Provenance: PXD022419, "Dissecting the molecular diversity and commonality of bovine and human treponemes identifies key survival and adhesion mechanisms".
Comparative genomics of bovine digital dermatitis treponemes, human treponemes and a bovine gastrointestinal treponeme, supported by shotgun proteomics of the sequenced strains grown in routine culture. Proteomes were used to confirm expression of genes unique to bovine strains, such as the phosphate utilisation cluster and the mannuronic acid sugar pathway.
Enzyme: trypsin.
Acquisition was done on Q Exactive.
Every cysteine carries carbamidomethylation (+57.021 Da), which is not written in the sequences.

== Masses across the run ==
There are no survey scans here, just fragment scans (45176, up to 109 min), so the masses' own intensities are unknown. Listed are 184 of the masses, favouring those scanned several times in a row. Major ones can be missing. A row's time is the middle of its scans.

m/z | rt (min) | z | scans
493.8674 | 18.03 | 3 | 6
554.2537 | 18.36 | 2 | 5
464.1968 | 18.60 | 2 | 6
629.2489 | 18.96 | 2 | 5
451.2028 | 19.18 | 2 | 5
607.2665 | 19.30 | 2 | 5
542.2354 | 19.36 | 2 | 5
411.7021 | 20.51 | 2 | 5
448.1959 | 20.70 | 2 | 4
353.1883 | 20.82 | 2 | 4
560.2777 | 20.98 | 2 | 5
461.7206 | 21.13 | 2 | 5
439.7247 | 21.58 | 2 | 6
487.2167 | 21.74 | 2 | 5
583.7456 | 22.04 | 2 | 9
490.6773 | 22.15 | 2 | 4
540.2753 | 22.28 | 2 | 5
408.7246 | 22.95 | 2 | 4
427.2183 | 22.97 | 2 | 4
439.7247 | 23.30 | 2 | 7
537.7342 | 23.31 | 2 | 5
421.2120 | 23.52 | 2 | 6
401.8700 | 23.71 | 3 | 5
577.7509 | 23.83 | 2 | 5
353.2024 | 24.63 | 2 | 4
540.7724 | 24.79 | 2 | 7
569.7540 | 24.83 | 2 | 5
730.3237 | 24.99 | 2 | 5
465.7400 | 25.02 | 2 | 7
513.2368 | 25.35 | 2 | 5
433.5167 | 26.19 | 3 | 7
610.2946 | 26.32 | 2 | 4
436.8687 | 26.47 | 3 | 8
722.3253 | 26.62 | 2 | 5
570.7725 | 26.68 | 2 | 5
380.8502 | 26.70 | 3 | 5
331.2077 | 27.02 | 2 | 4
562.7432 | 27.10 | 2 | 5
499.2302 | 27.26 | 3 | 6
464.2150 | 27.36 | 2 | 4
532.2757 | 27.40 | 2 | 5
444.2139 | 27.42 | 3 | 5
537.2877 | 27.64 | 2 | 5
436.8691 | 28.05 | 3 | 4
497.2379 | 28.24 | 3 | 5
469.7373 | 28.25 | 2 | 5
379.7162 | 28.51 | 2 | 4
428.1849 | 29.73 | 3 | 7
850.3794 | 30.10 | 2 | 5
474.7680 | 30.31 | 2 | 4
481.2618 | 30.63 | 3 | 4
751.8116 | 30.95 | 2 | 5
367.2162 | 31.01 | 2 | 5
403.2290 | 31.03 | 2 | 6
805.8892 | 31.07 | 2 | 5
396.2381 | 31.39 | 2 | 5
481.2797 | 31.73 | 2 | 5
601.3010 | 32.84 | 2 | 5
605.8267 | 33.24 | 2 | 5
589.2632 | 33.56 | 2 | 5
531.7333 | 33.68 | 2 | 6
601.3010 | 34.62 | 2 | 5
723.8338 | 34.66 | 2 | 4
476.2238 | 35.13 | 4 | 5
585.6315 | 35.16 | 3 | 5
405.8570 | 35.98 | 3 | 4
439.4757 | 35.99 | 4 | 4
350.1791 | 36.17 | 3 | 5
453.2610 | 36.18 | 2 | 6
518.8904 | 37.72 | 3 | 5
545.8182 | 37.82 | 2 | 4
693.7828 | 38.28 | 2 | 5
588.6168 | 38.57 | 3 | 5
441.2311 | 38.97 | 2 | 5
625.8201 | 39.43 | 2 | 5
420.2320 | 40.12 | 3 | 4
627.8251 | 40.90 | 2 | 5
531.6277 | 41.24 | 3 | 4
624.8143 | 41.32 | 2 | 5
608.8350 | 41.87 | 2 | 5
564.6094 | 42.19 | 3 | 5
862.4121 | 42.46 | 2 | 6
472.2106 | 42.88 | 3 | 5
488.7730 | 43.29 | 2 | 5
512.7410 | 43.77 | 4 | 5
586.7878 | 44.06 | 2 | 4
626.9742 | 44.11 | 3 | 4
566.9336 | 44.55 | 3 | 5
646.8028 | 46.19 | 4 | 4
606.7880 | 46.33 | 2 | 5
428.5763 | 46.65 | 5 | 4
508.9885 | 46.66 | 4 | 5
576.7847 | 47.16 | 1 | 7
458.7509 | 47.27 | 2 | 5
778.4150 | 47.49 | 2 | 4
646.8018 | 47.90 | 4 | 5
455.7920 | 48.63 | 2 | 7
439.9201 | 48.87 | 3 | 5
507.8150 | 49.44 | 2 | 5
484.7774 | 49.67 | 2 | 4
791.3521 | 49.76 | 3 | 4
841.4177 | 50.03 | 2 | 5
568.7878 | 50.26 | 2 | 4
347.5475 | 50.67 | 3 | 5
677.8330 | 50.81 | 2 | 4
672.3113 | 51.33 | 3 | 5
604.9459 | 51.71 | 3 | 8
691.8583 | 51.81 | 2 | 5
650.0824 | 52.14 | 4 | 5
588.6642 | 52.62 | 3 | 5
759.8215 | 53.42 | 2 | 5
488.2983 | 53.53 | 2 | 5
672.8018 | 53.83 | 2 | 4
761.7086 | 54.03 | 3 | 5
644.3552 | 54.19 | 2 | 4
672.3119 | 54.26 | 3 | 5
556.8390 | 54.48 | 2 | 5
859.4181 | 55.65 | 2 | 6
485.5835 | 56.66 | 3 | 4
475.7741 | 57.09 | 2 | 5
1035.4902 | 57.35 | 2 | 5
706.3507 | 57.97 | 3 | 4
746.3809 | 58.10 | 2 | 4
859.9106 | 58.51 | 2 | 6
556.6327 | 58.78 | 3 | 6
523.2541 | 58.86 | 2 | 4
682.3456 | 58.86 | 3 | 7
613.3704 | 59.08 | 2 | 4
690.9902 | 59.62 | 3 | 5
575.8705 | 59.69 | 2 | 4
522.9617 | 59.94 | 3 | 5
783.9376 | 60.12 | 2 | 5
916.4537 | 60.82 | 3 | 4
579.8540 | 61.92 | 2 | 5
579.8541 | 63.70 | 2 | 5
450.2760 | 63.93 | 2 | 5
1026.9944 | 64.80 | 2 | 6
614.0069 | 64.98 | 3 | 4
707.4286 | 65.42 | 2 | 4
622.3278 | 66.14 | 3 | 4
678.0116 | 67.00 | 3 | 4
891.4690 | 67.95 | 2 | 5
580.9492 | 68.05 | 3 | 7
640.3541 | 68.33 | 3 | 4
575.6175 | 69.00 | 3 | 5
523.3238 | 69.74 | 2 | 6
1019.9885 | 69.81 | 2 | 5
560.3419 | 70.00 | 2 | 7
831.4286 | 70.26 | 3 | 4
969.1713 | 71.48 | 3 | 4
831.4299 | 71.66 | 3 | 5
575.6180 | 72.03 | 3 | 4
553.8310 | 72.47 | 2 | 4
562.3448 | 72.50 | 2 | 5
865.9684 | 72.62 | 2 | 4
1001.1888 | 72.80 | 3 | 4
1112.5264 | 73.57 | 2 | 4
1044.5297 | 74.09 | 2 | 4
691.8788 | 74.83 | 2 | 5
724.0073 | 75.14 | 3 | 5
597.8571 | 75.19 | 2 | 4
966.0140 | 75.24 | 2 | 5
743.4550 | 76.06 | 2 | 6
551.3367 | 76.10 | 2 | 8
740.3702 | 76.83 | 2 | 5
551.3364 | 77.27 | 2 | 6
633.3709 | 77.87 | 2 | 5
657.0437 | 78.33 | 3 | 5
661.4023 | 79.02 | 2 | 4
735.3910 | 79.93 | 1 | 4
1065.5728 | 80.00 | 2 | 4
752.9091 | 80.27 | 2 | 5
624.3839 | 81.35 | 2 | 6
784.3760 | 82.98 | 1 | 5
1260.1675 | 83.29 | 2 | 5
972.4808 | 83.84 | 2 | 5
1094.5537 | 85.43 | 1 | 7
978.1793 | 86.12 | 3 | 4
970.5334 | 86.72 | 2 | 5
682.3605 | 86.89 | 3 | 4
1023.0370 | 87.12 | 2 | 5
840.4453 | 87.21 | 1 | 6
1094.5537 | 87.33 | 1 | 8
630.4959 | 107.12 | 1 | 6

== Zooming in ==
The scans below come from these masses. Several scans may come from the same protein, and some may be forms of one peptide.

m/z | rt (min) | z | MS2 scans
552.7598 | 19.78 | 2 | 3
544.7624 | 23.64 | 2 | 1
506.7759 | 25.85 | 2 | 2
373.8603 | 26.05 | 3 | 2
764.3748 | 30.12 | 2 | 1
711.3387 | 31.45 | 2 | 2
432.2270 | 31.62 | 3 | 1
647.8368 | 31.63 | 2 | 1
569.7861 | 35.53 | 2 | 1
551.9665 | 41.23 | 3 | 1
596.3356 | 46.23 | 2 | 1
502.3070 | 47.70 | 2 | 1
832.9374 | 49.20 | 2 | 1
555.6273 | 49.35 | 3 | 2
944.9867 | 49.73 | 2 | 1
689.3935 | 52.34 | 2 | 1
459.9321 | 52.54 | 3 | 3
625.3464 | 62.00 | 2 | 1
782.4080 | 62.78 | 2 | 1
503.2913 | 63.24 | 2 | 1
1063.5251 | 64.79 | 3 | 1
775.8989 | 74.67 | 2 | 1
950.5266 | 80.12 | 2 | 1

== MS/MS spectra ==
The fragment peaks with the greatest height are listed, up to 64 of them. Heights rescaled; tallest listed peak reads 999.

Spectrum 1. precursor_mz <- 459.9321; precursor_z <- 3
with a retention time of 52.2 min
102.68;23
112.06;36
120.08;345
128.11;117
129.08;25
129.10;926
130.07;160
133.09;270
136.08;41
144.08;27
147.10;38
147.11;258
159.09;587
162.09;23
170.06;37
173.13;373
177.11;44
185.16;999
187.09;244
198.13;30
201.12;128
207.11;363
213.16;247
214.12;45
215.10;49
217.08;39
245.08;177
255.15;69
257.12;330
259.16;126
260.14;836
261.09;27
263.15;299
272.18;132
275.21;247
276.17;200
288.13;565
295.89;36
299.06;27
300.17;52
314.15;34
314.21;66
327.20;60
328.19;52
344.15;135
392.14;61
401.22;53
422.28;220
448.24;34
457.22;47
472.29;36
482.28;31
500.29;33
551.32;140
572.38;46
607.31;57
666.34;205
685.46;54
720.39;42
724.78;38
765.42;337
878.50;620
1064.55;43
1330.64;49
Fragment annotation:
- a2, 185.16
- y1-H2O, 129.10
- y7, 878.50
- immonium W, 159.09
- immonium F, 120.08
- y6, 765.42
- y1, 147.11
- b2, 213.16
- y2, 275.21
- y3, 422.28
- y5, 666.34
- y4, 551.32
- int VDE, 344.15
- b3, 314.21
- int DEF, 392.14
- int TWL, 401.22
- int LVD, 328.19
- a4, 472.29
- b4, 500.29
- b4-H2O, 482.28
Assignment: IVTWLVDEFKK
Chance of being right: 0.99
Protein: Chaperone protein DnaK (dnaK, S6A8V5, Treponema pedis)

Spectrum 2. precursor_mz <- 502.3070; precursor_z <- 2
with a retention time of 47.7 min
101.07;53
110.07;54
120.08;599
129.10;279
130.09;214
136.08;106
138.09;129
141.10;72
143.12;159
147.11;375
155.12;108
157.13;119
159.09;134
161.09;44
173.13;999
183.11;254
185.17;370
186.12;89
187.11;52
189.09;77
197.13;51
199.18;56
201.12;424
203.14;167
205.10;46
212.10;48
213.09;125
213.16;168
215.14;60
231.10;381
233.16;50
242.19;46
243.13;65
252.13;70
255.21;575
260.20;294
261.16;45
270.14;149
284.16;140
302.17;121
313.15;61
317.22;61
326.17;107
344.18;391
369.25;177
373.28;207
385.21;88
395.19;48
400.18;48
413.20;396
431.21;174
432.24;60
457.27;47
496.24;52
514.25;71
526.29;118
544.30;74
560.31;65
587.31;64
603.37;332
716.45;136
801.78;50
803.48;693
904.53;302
Fragment annotation:
- a2, 173.13
- y7, 803.48
- b2, 201.12
- int ITE, 344.18
- y1, 147.11
- y5, 603.37
- y8, 904.53
- y2, 260.20
- y1-H2O, 129.10
- b2-H2O, 183.11
- y1-NH3, 130.09
- y3, 373.28
- int SITE, 431.21
- b3-H2O, 270.14
- int TSI-H2O, 284.16
- y6, 716.45
- int TSI, 302.17
- int ITE-H2O, 326.17
- int ITEL, 457.27
- y2-H2O, 242.19
Assignment: VTSITELLK
Chance of being right: 0.99
Protein: Putative RND superfamilyresistance-nodulation-cell division antibiotic:proton (H+) (TPE_2751, S6A2A8, Treponema pedis)

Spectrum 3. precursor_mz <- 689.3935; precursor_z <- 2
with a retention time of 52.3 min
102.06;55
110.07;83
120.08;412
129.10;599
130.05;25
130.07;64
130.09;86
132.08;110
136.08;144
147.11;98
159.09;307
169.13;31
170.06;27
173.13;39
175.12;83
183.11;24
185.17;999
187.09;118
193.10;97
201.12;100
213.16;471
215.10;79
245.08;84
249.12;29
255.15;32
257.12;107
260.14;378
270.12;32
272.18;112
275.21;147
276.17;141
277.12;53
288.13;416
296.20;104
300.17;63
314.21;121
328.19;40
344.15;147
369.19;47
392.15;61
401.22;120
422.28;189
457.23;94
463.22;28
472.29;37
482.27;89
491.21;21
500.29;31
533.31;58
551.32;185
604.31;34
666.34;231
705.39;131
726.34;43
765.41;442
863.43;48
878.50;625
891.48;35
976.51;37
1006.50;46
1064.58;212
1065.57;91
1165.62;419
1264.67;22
Same neutral mass as scan 1, in a different charge state and at about the same time. Recurring here: that scan's b4, y1, y2, y3, y4, y5, y6 and y7.
Fragment annotation:
- a2, 185.17
- y7, 878.50
- y1-H2O, 129.10
- b2, 213.16
- y6, 765.41
- y9, 1165.62
- int TW, 288.13
- immonium F, 120.08
- int TW-CO, 260.14
- immonium W, 159.09
- y5, 666.34
- y8, 1064.58
- y3, 422.28
- y4, 551.32
- int VDE, 344.15
- y2, 275.21
- int FK, 276.17
- b3, 314.21
- int TWL, 401.22
- int WL-CO, 272.18
- b3-H2O, 296.20
- int VT, 201.12
- y1, 147.11
- int LVDE, 457.23
- b4-H2O, 482.27
- y1-NH3, 130.09
- int DE, 245.08
- int VD, 215.10
- int WL, 300.17
- int DEF, 392.15
- y4-H2O, 533.31
- immonium E, 102.06
- int EF, 277.12
- int LVD, 328.19
- int VT-CO, 173.13
- a4, 472.29
- int TW-H2O, 270.12
- b4, 500.29
- int EF-CO, 249.12
- int VT-H2O, 183.11
- int VDEF, 491.21
Assignment: IVTWLVDEFKK
Chance of being right: 0.99
Protein: Chaperone protein DnaK (dnaK, S6A8V5, Treponema pedis)

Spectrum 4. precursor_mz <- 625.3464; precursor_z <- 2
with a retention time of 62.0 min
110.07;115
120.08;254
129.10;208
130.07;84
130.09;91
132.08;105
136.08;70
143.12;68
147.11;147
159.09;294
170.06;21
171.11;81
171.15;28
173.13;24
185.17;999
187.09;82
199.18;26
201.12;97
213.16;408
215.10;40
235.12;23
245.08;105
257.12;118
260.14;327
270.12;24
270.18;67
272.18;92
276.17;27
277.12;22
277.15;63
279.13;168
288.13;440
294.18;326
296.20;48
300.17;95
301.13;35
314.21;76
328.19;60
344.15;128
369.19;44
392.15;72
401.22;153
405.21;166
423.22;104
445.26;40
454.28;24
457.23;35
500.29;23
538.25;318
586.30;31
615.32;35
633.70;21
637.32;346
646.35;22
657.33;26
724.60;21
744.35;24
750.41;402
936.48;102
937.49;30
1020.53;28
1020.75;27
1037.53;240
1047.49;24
Compared with scan 3, this peptide measures about 128.09 Da lighter. Shared peaks include scan 3's b2, b3, b4 and y1. Shifted by that mass: that scan's y3 to 294.18 (y2 here), y4 to 423.22 (y3 here), y5 to 538.25 (y4 here), y6 to 637.32 (y5 here), y7 to 750.41 (y6 here).
Fragment annotation:
- a2, 185.17
- int TW, 288.13
- b2, 213.16
- y6, 750.41
- y5, 637.32
- int TW-CO, 260.14
- y2, 294.18
- y4, 538.25
- immonium W, 159.09
- immonium F, 120.08
- y8, 1037.53
- y1-H2O, 129.10
- y3-H2O, 405.21
- int TWL, 401.22
- y1, 147.11
- int VDE, 344.15
- int DE, 245.08
- y3, 423.22
- y7, 936.48
- int VT, 201.12
- int WL, 300.17
- int WL-CO, 272.18
- y1-NH3, 130.09
- b3, 314.21
- int DEF, 392.15
- y2-NH3, 277.15
- int LVD, 328.19
- b3-H2O, 296.20
- int VD, 215.10
- int LVDE, 457.23
- y2-H2O, 276.17
- int VT-CO, 173.13
- int TW-H2O, 270.12
- b4, 500.29
- int EF, 277.12
Assignment: IVTWLVDEFK
Chance of being right: 0.99
Protein: Chaperone protein DnaK (dnaK, S6A8V5, Treponema pedis)

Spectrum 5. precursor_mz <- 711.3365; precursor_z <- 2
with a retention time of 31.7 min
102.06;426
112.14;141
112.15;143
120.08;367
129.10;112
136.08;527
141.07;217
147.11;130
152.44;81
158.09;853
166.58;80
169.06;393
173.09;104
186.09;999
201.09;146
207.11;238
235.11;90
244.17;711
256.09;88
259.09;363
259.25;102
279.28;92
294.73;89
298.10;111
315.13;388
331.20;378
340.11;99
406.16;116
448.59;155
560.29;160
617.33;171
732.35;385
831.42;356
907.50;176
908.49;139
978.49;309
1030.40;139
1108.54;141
Fragment annotation:
- b2, 186.09
- a2, 158.09
- y2, 244.17
- immonium E, 102.06
- b2-NH3, 169.06
- b3, 315.13
- y7, 732.35
- y3, 331.20
- immonium F, 120.08
- int EE, 259.09
- y8, 831.42
- y9, 978.49
- y6, 617.33
- int AE, 201.09
- y1, 147.11
- int EEF, 406.16
- y1-H2O, 129.10
- b3-NH3, 298.10
- int TA, 173.09
Assignment: NAEEFVDNTASPK
Chance of being right: 0.90
Protein: Putative RND superfamilyresistance-nodulation-cell division antibiotic:proton (H+) (TPE_2751, S6A2A8, Treponema pedis)

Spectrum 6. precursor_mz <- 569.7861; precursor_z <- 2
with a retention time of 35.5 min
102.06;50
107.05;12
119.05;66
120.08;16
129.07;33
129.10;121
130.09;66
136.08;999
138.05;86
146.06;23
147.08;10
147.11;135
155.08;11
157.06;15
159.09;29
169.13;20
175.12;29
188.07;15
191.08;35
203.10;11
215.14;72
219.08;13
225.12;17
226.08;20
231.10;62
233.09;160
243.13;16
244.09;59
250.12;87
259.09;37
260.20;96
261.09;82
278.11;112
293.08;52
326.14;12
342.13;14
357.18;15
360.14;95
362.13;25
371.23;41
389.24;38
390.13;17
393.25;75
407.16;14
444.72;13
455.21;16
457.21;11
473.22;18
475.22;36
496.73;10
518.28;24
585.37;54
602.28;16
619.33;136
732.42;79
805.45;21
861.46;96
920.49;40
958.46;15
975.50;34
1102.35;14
Fragment annotation:
- immonium Y, 136.08
- y5, 619.33
- y1, 147.11
- y1-H2O, 129.10
- b2, 278.11
- y7, 861.46
- y2, 260.20
- int TEE, 360.14
- a2, 250.12
- b2-NH3, 261.09
- y6, 732.42
- int LT, 215.14
- y1-NH3, 130.09
- int TE, 231.10
- int NE, 244.09
- immonium E, 102.06
- y3-H2O, 371.23
- y3, 389.24
- int EE, 259.09
- y8, 975.50
- y4, 518.28
- int NE-H2O, 226.08
- int EL-H2O, 225.12
- b3-NH3, 390.13
- int EL, 243.13
- int NEL, 357.18
- b3, 407.16
- int TEE-H2O, 342.13
- int TE-CO, 203.10
Assignment: YNELTEELK
Chance of being right: 0.99
Protein: Chaperone protein DnaK (dnaK, S6A8V5, Treponema pedis)

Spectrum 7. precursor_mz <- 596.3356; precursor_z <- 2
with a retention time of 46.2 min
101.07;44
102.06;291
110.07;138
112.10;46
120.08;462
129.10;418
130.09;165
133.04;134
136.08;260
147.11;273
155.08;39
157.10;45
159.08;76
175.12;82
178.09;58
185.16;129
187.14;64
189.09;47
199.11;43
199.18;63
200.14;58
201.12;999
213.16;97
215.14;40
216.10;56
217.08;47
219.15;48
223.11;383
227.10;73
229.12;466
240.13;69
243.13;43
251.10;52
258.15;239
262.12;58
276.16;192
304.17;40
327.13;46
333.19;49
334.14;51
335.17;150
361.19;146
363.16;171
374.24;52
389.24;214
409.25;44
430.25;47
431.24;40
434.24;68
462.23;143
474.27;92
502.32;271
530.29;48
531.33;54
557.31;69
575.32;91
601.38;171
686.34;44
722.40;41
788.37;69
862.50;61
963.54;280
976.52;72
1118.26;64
Fragment annotation:
- a2, 201.12
- b2, 229.12
- immonium F, 120.08
- y1-H2O, 129.10
- immonium E, 102.06
- y9, 963.54
- y1, 147.11
- y4, 502.32
- y2-H2O, 258.15
- y3, 389.24
- y2, 276.16
- int TGGF, 363.16
- y5, 601.38
- y1-NH3, 130.09
- int GGFV, 361.19
- int VL-CO, 185.16
- int VL, 213.16
- int TG, 159.08
- y8, 862.50
- int GGF, 262.12
- int TGG, 216.10
- int IE, 243.13
- int IE-CO, 215.14
- int GFV, 304.17
Assignment: VETGGFVLIEK
Chance of being right: 0.99
Protein: Putative RND superfamilyresistance-nodulation-cell division antibiotic:proton (H+) (TPE_2751, S6A2A8, Treponema pedis)

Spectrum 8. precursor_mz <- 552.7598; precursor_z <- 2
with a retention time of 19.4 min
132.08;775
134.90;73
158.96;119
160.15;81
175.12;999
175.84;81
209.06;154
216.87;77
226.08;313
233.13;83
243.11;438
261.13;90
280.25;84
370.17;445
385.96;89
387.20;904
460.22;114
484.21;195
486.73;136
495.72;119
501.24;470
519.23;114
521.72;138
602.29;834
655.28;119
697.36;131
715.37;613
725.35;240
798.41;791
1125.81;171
Fragment annotation:
- y1, 175.12
- y3, 387.20
- y5, 602.29
- y7-CH4SO, 798.41
- y6, 715.37
- y4, 501.24
- y3-NH3, 370.17
- b2, 243.11
- b2-NH3, 226.08
- y4-NH3, 484.21
- y8-H2O++, 486.73
- y6-H2O, 697.36
- int M(+15.99)I, 261.13
- int M(+15.99)I-CO, 233.13
Assignment: NQM(+15.99)ITNPDR
Chance of being right: 0.99
Protein: Chaperone protein DnaK (dnaK, S6A8V5, Treponema pedis)

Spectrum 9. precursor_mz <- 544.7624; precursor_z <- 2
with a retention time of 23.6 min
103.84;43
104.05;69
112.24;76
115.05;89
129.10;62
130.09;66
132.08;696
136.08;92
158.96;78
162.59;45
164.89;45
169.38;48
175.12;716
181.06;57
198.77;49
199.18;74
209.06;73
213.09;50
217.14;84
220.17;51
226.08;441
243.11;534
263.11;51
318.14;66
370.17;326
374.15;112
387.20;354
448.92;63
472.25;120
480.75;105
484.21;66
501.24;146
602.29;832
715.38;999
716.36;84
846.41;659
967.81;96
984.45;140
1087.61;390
Compared with scan 8, the neutral mass is about 15.99 Da lighter. The peaks in common include that scan's b2, y1, y3, y4, y5 and y6.
Fragment annotation:
- y6, 715.38
- y5, 602.29
- y1, 175.12
- y7, 846.41
- b2, 243.11
- b2-NH3, 226.08
- y3, 387.20
- y3-NH3, 370.17
- y4, 501.24
- b3, 374.15
- immonium M, 104.05
- y4-NH3, 484.21
- int PD, 213.09
Assignment: NQMITNPDR
Chance of being right: 0.99
Protein: Chaperone protein DnaK (dnaK, S6A8V5, Treponema pedis)

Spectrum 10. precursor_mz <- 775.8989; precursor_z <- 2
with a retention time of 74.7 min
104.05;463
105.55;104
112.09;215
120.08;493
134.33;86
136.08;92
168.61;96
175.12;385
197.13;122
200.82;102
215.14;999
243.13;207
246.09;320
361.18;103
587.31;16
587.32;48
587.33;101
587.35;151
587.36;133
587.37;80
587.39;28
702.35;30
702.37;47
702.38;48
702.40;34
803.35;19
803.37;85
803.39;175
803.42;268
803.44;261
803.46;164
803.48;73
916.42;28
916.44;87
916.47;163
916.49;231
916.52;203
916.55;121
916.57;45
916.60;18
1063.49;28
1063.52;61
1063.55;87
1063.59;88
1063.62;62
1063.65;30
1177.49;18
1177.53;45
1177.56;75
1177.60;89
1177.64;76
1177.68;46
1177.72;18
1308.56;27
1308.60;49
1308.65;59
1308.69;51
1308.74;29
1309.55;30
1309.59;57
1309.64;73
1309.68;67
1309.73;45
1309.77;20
Fragment annotation:
- a2, 215.14
- immonium F, 120.08
- immonium M, 104.05
- y1, 175.12
- int MN, 246.09
- y7, 803.42
- b2, 243.13
- y8, 916.52
- y5, 587.35
- y3, 361.18
- y10, 1177.60
- y9, 1063.59
- y11, 1308.65
- y6, 702.38
- y12-H2O++, 702.37
Assignment: EIMNFLTDIIGER
Chance of being right: 0.98
Protein: Putative RND superfamilyresistance-nodulation-cell division antibiotic:proton (H+) (TPE_2751, S6A2A8, Treponema pedis)

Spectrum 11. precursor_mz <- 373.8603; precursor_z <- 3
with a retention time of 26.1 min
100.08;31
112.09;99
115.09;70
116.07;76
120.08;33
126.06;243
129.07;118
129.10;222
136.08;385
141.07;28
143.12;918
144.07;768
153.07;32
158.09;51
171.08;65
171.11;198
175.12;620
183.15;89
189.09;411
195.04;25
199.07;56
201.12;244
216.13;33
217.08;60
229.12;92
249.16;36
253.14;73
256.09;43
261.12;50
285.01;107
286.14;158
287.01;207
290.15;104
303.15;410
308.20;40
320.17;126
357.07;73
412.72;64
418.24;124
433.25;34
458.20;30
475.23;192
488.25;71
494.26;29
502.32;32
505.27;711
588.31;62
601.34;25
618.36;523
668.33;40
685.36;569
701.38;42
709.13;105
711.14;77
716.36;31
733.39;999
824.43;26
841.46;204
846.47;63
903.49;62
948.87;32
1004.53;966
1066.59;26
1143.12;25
Fragment annotation:
- y6, 733.39
- y9, 1004.53
- int GI-CO, 143.12
- y4, 505.27
- y1, 175.12
- y5, 618.36
- a2, 189.09
- int LS, 201.12
- int GI, 171.11
- int GID, 286.14
- y3, 418.24
- y2, 290.15
- immonium R-NH3, 112.09
- int ID, 229.12
- y4++, 253.14
- y4-NH3, 488.25
- y7, 846.47
- y8, 903.49
- b2, 217.08
- b2-H2O, 199.07
- y1-NH3, 158.09
- b3-H2O, 256.09
- int SK, 216.13
- y6-NH3, 716.36
- y9-NH3++, 494.26
- y5-NH3, 601.34
Assignment: DTGIDLSKDR
Chance of being right: 0.99
Protein: Chaperone protein DnaK (dnaK, S6A8V5, Treponema pedis)

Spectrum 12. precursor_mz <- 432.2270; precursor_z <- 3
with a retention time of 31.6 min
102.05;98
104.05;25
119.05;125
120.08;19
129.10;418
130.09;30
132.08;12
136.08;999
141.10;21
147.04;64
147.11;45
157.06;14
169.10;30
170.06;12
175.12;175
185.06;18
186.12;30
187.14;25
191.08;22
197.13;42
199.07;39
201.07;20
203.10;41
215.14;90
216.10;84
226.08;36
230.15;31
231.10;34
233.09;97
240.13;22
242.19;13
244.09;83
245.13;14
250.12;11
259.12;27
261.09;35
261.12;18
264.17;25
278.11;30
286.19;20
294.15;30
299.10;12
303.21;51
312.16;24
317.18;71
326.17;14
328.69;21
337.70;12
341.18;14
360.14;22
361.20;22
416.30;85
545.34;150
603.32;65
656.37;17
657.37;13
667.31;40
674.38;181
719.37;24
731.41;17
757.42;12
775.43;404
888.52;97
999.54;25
Relative to scan 6, the neutral mass is about 156.10 Da heavier. Recurring here: that scan's b2. Moved by the same mass: that scan's y1 to 303.21 (y2 here), y2 to 416.30 (y3 here), y3 to 545.34 (y4 here), y4 to 674.38 (y5 here), y5 to 775.43 (y6 here).
Fragment annotation:
- immonium Y, 136.08
- y6, 775.43
- y5, 674.38
- y1, 175.12
- y4, 545.34
- immonium E, 102.05
- y7, 888.52
- int LT, 215.14
- y3, 416.30
- int NE-CO, 216.10
- int NE, 244.09
- y2, 303.21
- int LT-H2O, 197.13
- int TE-CO, 203.10
- int NE-H2O, 226.08
- b2-NH3, 261.09
- int TE, 231.10
- b2, 278.11
- y8-H2O, 999.54
- int LT-CO, 187.14
- y4-H2O++, 264.17
- int TEE, 360.14
- y5-H2O++, 328.69
- y2-NH3, 286.19
- y5-H2O, 656.37
- int LK, 242.19
- y6-H2O, 757.42
- y5++, 337.70
- a2, 250.12
Assignment: YNELTEELKR
Chance of being right: 0.99
Protein: Chaperone protein DnaK (dnaK, S6A8V5, Treponema pedis)

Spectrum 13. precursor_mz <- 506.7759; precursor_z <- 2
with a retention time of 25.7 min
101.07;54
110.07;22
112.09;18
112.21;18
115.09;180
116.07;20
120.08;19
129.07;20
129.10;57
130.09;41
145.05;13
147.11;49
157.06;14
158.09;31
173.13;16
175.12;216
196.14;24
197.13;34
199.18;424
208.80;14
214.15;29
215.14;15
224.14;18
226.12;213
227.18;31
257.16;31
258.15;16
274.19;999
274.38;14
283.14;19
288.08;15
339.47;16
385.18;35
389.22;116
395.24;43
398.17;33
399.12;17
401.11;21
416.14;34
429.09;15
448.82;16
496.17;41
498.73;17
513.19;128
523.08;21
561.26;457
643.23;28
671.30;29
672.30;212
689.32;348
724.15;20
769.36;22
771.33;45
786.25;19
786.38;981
Fragment annotation:
- y2, 274.19
- y7, 786.38
- y5, 561.26
- a2, 199.18
- y6, 689.32
- y1, 175.12
- int PQ, 226.12
- y6-NH3, 672.30
- int PQGDD, 513.19
- y3, 389.22
- immonium Q, 101.07
- y7-NH3++, 385.18
- int QGDD, 416.14
- y2-NH3, 257.16
- b2, 227.18
- y1-NH3, 158.09
- y6-H2O, 671.30
- y7-NH3, 769.36
- int PQG, 283.14
- immonium R-NH3, 112.09
- int GDD, 288.08
Assignment: IIPQGDDVR
Chance of being right: 0.99
Protein: Chaperone protein DnaK (dnaK, S6A8V5, Treponema pedis)

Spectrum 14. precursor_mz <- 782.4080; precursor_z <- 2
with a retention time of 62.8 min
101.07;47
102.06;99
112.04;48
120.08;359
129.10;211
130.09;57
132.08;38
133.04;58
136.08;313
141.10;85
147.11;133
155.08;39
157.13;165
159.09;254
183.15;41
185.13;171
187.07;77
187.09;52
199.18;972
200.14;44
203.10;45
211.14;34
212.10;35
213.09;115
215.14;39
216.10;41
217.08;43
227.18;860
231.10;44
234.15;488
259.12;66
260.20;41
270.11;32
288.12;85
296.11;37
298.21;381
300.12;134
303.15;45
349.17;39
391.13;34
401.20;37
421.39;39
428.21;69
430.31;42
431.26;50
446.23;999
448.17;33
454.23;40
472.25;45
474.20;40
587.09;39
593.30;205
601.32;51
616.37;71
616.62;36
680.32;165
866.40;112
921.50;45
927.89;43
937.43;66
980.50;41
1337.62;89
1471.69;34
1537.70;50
Fragment annotation:
- y4, 446.23
- a2, 199.18
- b2, 227.18
- y2, 234.15
- b3, 298.21
- immonium F, 120.08
- immonium W, 159.09
- y1-H2O, 129.10
- y5, 593.30
- int IA, 185.13
- y6, 680.32
- int IA-CO, 157.13
- int PDS, 300.12
- y1, 147.11
- int PD, 213.09
- y7, 866.40
- y12, 1337.62
- int TDA, 288.12
- int DA, 187.07
- y4-H2O, 428.21
- y8, 937.43
- y1-NH3, 130.09
- int TD, 217.08
- y3, 349.17
- int ALTD, 401.20
- int TDA-H2O, 270.11
Assignment: IIALTDAWSFPDSK
Chance of being right: 0.99
Protein: Putative RND superfamilyresistance-nodulation-cell division antibiotic:proton (H+) (TPE_2751, S6A2A8, Treponema pedis)

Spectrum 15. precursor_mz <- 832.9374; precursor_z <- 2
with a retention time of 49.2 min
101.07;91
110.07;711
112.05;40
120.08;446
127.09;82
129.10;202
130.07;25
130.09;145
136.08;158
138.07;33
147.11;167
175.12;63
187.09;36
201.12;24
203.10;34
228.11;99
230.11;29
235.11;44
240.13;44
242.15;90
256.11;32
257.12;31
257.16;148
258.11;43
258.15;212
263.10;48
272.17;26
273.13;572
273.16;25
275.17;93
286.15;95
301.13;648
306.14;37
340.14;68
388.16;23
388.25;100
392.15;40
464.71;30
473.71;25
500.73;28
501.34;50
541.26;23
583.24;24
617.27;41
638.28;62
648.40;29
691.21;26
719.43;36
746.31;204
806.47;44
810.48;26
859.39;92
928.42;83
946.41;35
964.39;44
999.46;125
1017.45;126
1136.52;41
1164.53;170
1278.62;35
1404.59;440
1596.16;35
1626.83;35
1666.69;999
Fragment annotation:
- immonium H, 110.07
- b2, 301.13
- a2, 273.13
- immonium F, 120.08
- y2-NH3, 258.15
- b6, 746.31
- y1-H2O, 129.10
- b10, 1164.53
- y1, 147.11
- immonium Y, 136.08
- y2-H2O, 257.16
- y1-NH3, 130.09
- b9, 1017.45
- b9-H2O, 999.46
- y3, 388.25
- y2, 275.17
- b7, 859.39
- immonium Q, 101.07
- int LQ, 242.15
- b8-H2O, 928.42
- y4, 501.34
- y7, 806.47
- b5, 617.27
- int SAF, 306.14
- y6, 719.43
- b8, 946.41
- b8-H2O++, 464.71
- y5, 648.40
- int TQ, 230.11
- b8++, 473.71
- int IS, 201.12
- b3, 388.16
Assignment: HYSTQEISAFILQK
Chance of being right: 0.99
Protein: Chaperone protein DnaK (dnaK, S6A8V5, Treponema pedis)

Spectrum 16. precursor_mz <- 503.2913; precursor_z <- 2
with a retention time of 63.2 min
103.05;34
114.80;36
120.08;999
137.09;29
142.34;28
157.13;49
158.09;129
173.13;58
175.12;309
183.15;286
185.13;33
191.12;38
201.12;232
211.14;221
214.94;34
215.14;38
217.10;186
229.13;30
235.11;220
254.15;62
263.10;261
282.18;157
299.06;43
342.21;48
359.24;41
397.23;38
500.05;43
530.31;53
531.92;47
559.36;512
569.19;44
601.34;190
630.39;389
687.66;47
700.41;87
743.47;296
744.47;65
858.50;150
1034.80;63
Fragment annotation:
- immonium F, 120.08
- y5, 559.36
- y6, 630.39
- y1, 175.12
- y7, 743.47
- b2, 263.10
- int SI, 201.12
- a2, 235.11
- y8, 858.50
- y1-NH3, 158.09
- int SI-CO, 173.13
- int LA-CO, 157.13
- y3-NH3, 342.21
- y3, 359.24
- int LA, 185.13
- y2-NH3, 229.13
Assignment: FDLASILAR
Chance of being right: 0.99
Protein: Alpha-amylase (TPE_0757, S5ZYS2, Treponema pedis)

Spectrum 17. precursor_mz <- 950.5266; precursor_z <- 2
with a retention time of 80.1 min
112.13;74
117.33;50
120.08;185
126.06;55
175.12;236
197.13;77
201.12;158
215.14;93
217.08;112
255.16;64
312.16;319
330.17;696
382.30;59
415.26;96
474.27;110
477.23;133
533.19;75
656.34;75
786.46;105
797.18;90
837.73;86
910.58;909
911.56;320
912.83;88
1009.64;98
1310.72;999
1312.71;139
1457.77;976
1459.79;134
Fragment annotation:
- y12, 1310.72
- y8, 910.58
- b3, 330.17
- b3-H2O, 312.16
- y1, 175.12
- immonium F, 120.08
- int TDIF, 477.23
- int TD, 217.08
- y4, 474.27
- y9, 1009.64
- b2, 215.14
- b2-H2O, 197.13
Assignment: ITDIFGDEVPILIGLER
Chance of being right: 0.90
Protein: Putative RND superfamilyresistance-nodulation-cell division antibiotic:proton (H+) (TPE_2751, S6A2A8, Treponema pedis)

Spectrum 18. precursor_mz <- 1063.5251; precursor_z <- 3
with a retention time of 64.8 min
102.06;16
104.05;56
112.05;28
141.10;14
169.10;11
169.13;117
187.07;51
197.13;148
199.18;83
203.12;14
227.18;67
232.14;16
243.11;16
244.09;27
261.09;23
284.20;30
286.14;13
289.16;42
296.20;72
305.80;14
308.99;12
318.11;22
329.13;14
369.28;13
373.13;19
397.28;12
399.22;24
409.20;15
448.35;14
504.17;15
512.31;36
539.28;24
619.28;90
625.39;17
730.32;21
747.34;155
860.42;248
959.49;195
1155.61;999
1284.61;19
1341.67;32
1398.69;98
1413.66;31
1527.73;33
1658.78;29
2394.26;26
Fragment annotation:
- y11, 1155.61
- y8, 860.42
- y9, 959.49
- y7, 747.34
- int PV, 197.13
- int PV-CO, 169.13
- y14, 1398.69
- y6, 619.28
- a2, 199.18
- int PVV, 296.20
- b2, 227.18
- immonium M, 104.05
- int EG, 187.07
- y3, 289.16
- b5, 512.31
- y15, 1527.73
- y13, 1341.67
- b3, 284.20
- y16, 1658.78
- int EGG, 244.09
- int IGID, 399.22
- int ME, 261.09
- int MEG, 318.11
- int EGGE, 373.13
- b6, 625.39
- y2, 232.14
- int QN, 243.11
- immonium E, 102.06
- int GID, 286.14
- a4, 369.28
- b4, 397.28
Assignment: IIGIDLGTTNSCVSVMEGGEPVVIQNSEGGR
Chance of being right: 0.99
Protein: Chaperone protein DnaK (dnaK, S6A8V5, Treponema pedis)

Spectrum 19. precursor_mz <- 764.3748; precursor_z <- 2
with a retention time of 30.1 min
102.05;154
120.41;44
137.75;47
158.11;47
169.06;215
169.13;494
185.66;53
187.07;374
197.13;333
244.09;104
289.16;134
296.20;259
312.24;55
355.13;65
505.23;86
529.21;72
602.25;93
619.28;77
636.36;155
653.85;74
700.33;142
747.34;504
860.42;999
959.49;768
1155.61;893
Against scan 18, this peptide measures about 1660.82 Da lighter. Recurring here: that scan's y3, y6, y7, y8, y9 and y11.
Fragment annotation:
- y8, 860.42
- y11, 1155.61
- y9, 959.49
- y7, 747.34
- int PV-CO, 169.13
- b2, 187.07
- int PV, 197.13
- int PVV, 296.20
- b2-H2O, 169.06
- a1, 102.05
- y3, 289.16
- b3, 244.09
- y6-NH3, 602.25
- y6, 619.28
- b4-H2O, 355.13
Assignment: EGGEPVVIQNSEGGR
Chance of being right: 0.99
Protein: Chaperone protein DnaK (dnaK, S6A8V5, Treponema pedis)

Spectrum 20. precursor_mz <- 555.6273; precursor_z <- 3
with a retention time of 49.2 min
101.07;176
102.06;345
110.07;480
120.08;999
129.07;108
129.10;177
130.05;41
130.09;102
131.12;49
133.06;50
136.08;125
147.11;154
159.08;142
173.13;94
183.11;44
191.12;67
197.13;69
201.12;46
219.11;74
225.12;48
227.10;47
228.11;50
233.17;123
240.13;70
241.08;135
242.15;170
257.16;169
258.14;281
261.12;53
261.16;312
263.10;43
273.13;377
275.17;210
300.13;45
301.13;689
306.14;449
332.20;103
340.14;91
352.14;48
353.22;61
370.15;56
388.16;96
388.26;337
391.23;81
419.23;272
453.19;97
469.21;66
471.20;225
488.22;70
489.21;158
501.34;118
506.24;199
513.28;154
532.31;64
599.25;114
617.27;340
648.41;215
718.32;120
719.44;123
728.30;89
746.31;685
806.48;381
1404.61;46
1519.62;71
Same neutral mass as scan 15, in a different charge state and at about the same time. The peaks in common include scan 15's b6, y1, y2, y3, y4, y5, y6 and y7.
Fragment annotation:
- immonium F, 120.08
- b2, 301.13
- b6, 746.31
- immonium H, 110.07
- int SAF, 306.14
- y7, 806.48
- a2, 273.13
- immonium E, 102.06
- b5, 617.27
- y3, 388.26
- int FI, 261.16
- y2-NH3, 258.14
- int ISAF, 419.23
- b4-H2O, 471.20
- y5, 648.41
- y2, 275.17
- y1-H2O, 129.10
- int LQ, 242.15
- y2-H2O, 257.16
- b4, 489.21
- y1, 147.11
- int SA, 159.08
- immonium Y, 136.08
- y6, 719.44
- int FI-CO, 233.17
- a6, 718.32
- y4, 501.34
- b5-H2O, 599.25
- int AFI, 332.20
- y1-NH3, 130.09
- b3, 388.16
- int IS-CO, 173.13
- b6-H2O, 728.30
- int AF, 219.11
- int AF-CO, 191.12
- b3-H2O, 370.15
- int IS, 201.12
- b5-H2O++, 300.13
- int IS-H2O, 183.11
Assignment: HYSTQEISAFILQK
Chance of being right: 0.99
Protein: Chaperone protein DnaK (dnaK, S6A8V5, Treponema pedis)

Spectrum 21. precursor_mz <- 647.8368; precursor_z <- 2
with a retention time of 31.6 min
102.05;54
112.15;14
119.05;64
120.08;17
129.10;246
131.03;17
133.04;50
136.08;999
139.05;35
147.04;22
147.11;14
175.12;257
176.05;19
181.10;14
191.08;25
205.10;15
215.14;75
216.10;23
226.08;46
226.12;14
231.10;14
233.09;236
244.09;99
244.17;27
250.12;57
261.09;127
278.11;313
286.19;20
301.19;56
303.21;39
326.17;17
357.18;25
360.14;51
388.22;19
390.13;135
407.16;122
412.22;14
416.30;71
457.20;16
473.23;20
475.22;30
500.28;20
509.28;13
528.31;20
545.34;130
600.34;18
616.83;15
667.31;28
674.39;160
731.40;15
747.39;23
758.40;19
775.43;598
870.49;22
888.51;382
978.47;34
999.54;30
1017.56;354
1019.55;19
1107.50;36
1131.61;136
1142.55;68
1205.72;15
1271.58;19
Same neutral mass as scan 12, in a different charge state and at about the same time. Shared peaks include that scan's b2, y1, y2, y3, y4, y5, y6 and y7.
Fragment annotation:
- immonium Y, 136.08
- y6, 775.43
- y7, 888.51
- y8, 1017.56
- b2, 278.11
- y1, 175.12
- y5, 674.39
- y9, 1131.61
- b3-NH3, 390.13
- y4, 545.34
- b2-NH3, 261.09
- b3, 407.16
- int NE, 244.09
- int LT, 215.14
- y3, 416.30
- a2, 250.12
- immonium E, 102.05
- int TEE, 360.14
- int NE-H2O, 226.08
- y2, 303.21
- y8-H2O, 999.54
- int NEL, 357.18
- int NE-CO, 216.10
- y7-H2O, 870.49
- y2-NH3, 286.19
- y4-NH3, 528.31
- y8-H2O++, 500.28
- y6-NH3, 758.40
- y6++, 388.22
- int TE, 231.10
- y8++, 509.28
Assignment: YNELTEELKR
Chance of being right: 0.99
Protein: Chaperone protein DnaK (dnaK, S6A8V5, Treponema pedis)

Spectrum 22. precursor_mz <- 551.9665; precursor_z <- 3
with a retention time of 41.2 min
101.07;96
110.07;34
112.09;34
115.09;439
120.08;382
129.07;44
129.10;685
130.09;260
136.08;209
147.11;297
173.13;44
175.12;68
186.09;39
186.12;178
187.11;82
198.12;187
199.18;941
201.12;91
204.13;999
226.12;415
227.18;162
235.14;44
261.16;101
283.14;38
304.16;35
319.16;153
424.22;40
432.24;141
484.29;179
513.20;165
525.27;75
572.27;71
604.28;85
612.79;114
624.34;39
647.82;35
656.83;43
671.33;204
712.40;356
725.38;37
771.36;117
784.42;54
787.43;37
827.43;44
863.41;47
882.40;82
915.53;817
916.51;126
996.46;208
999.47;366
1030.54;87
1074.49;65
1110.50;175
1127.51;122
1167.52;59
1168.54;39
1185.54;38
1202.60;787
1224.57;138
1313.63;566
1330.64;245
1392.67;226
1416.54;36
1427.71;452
Relative to scan 13, this peptide measures about 641.34 Da heavier. The peaks in common include scan 13's b2. Shifted by that mass: that scan's y2 to 915.53 (y8 here), y5 to 1202.60 (y11 here), y7 to 1427.71 (y13 here).
Fragment annotation:
- y2, 204.13
- a2, 199.18
- y8, 915.53
- y11, 1202.60
- y1-H2O, 129.10
- y12-NH3, 1313.63
- y13, 1427.71
- int PQ, 226.12
- y1, 147.11
- y1-NH3, 130.09
- int PQ-CO, 198.12
- int DVRI, 484.29
- y2-H2O, 186.12
- b2, 227.18
- y3, 319.16
- y4, 432.24
- immonium Q, 101.07
- y2-NH3, 187.11
- y12-H2O++, 656.83
- int QG, 186.09
- int PQG, 283.14
Assignment: IIPQGDDVRIDIDGK
Chance of being right: 0.99
Protein: Chaperone protein DnaK (dnaK, S6A8V5, Treponema pedis)

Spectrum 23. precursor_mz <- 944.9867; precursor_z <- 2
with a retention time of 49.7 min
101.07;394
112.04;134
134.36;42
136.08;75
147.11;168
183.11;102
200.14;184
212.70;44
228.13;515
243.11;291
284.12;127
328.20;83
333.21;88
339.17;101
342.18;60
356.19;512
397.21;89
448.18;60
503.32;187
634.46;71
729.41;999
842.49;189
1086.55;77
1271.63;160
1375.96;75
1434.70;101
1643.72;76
Fragment annotation:
- y7, 729.41
- b2, 228.13
- b3, 356.19
- immonium Q, 101.07
- int NQ, 243.11
- y8, 842.49
- y5, 503.32
- a2, 200.14
- y1, 147.11
- y12, 1271.63
- int PEG, 284.12
- y13, 1434.70
- b3-NH3, 339.17
- int LPEG, 397.21
- y3, 333.21
- a3, 328.20
- y10, 1086.55
- immonium Y, 136.08
- int NQV, 342.18
Assignment: INQVYNADELPEGLSVK
Chance of being right: 0.99
Protein: Putative RND superfamilyresistance-nodulation-cell division antibiotic:proton (H+) (TPE_2751, S6A2A8, Treponema pedis)

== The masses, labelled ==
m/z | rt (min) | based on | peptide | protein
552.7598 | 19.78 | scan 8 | NQM(+15.99)ITNPDR | dnaK
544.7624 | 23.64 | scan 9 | NQMITNPDR | dnaK
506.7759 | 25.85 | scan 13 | IIPQGDDVR | dnaK
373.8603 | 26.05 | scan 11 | DTGIDLSKDR | dnaK
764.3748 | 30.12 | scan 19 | EGGEPVVIQNSEGGR | dnaK
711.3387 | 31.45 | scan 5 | NAEEFVDNTASPK | Putative RND superfamilyresistance-nodulation-cell division antibiotic:proton (H+) (S6A2A8)
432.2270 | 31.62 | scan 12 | YNELTEELKR | dnaK
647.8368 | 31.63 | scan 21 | YNELTEELKR | dnaK
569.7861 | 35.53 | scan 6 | YNELTEELK | dnaK
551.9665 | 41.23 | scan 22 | IIPQGDDVRIDIDGK | dnaK
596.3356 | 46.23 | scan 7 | VETGGFVLIEK | Putative RND superfamilyresistance-nodulation-cell division antibiotic:proton (H+) (S6A2A8)
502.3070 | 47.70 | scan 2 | VTSITELLK | Putative RND superfamilyresistance-nodulation-cell division antibiotic:proton (H+) (S6A2A8)
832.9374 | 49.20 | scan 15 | HYSTQEISAFILQK | dnaK
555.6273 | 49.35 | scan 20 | HYSTQEISAFILQK | dnaK
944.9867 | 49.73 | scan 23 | INQVYNADELPEGLSVK | Putative RND superfamilyresistance-nodulation-cell division antibiotic:proton (H+) (S6A2A8)
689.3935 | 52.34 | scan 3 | IVTWLVDEFKK | dnaK
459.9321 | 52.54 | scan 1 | IVTWLVDEFKK | dnaK
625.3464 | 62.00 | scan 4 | IVTWLVDEFK | dnaK
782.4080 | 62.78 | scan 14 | IIALTDAWSFPDSK | Putative RND superfamilyresistance-nodulation-cell division antibiotic:proton (H+) (S6A2A8)
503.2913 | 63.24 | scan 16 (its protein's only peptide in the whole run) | FDLASILAR | Alpha-amylase (S5ZYS2) (rests on one peptide)
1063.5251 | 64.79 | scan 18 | IIGIDLGTTNSCVSVMEGGEPVVIQNSEGGR | dnaK
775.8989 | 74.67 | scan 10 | EIMNFLTDIIGER | Putative RND superfamilyresistance-nodulation-cell division antibiotic:proton (H+) (S6A2A8)
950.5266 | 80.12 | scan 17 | ITDIFGDEVPILIGLER | Putative RND superfamilyresistance-nodulation-cell division antibiotic:proton (H+) (S6A2A8)

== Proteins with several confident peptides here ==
- Scans 1, 3, 4, 6, 8, 9, 11, 12, 13, 15, 18, 19, 20, 21 and 22: 11 peptides of Chaperone protein DnaK (dnaK, S6A8V5, Treponema pedis). These scans cover residues 4-34, 56-64, 77-86, 91-119 and 230-250 of its 646 residues.
- Scans 2, 5, 7, 10, 14, 17 and 23: 7 peptides of Putative RND superfamilyresistance-nodulation-cell division antibiotic:proton (H+) (TPE_2751, S6A2A8, Treponema pedis). These scans cover residues 71-87, 200-213, 519-527, 529-545, 605-617, 674-686 and 723-733 of its 908 residues.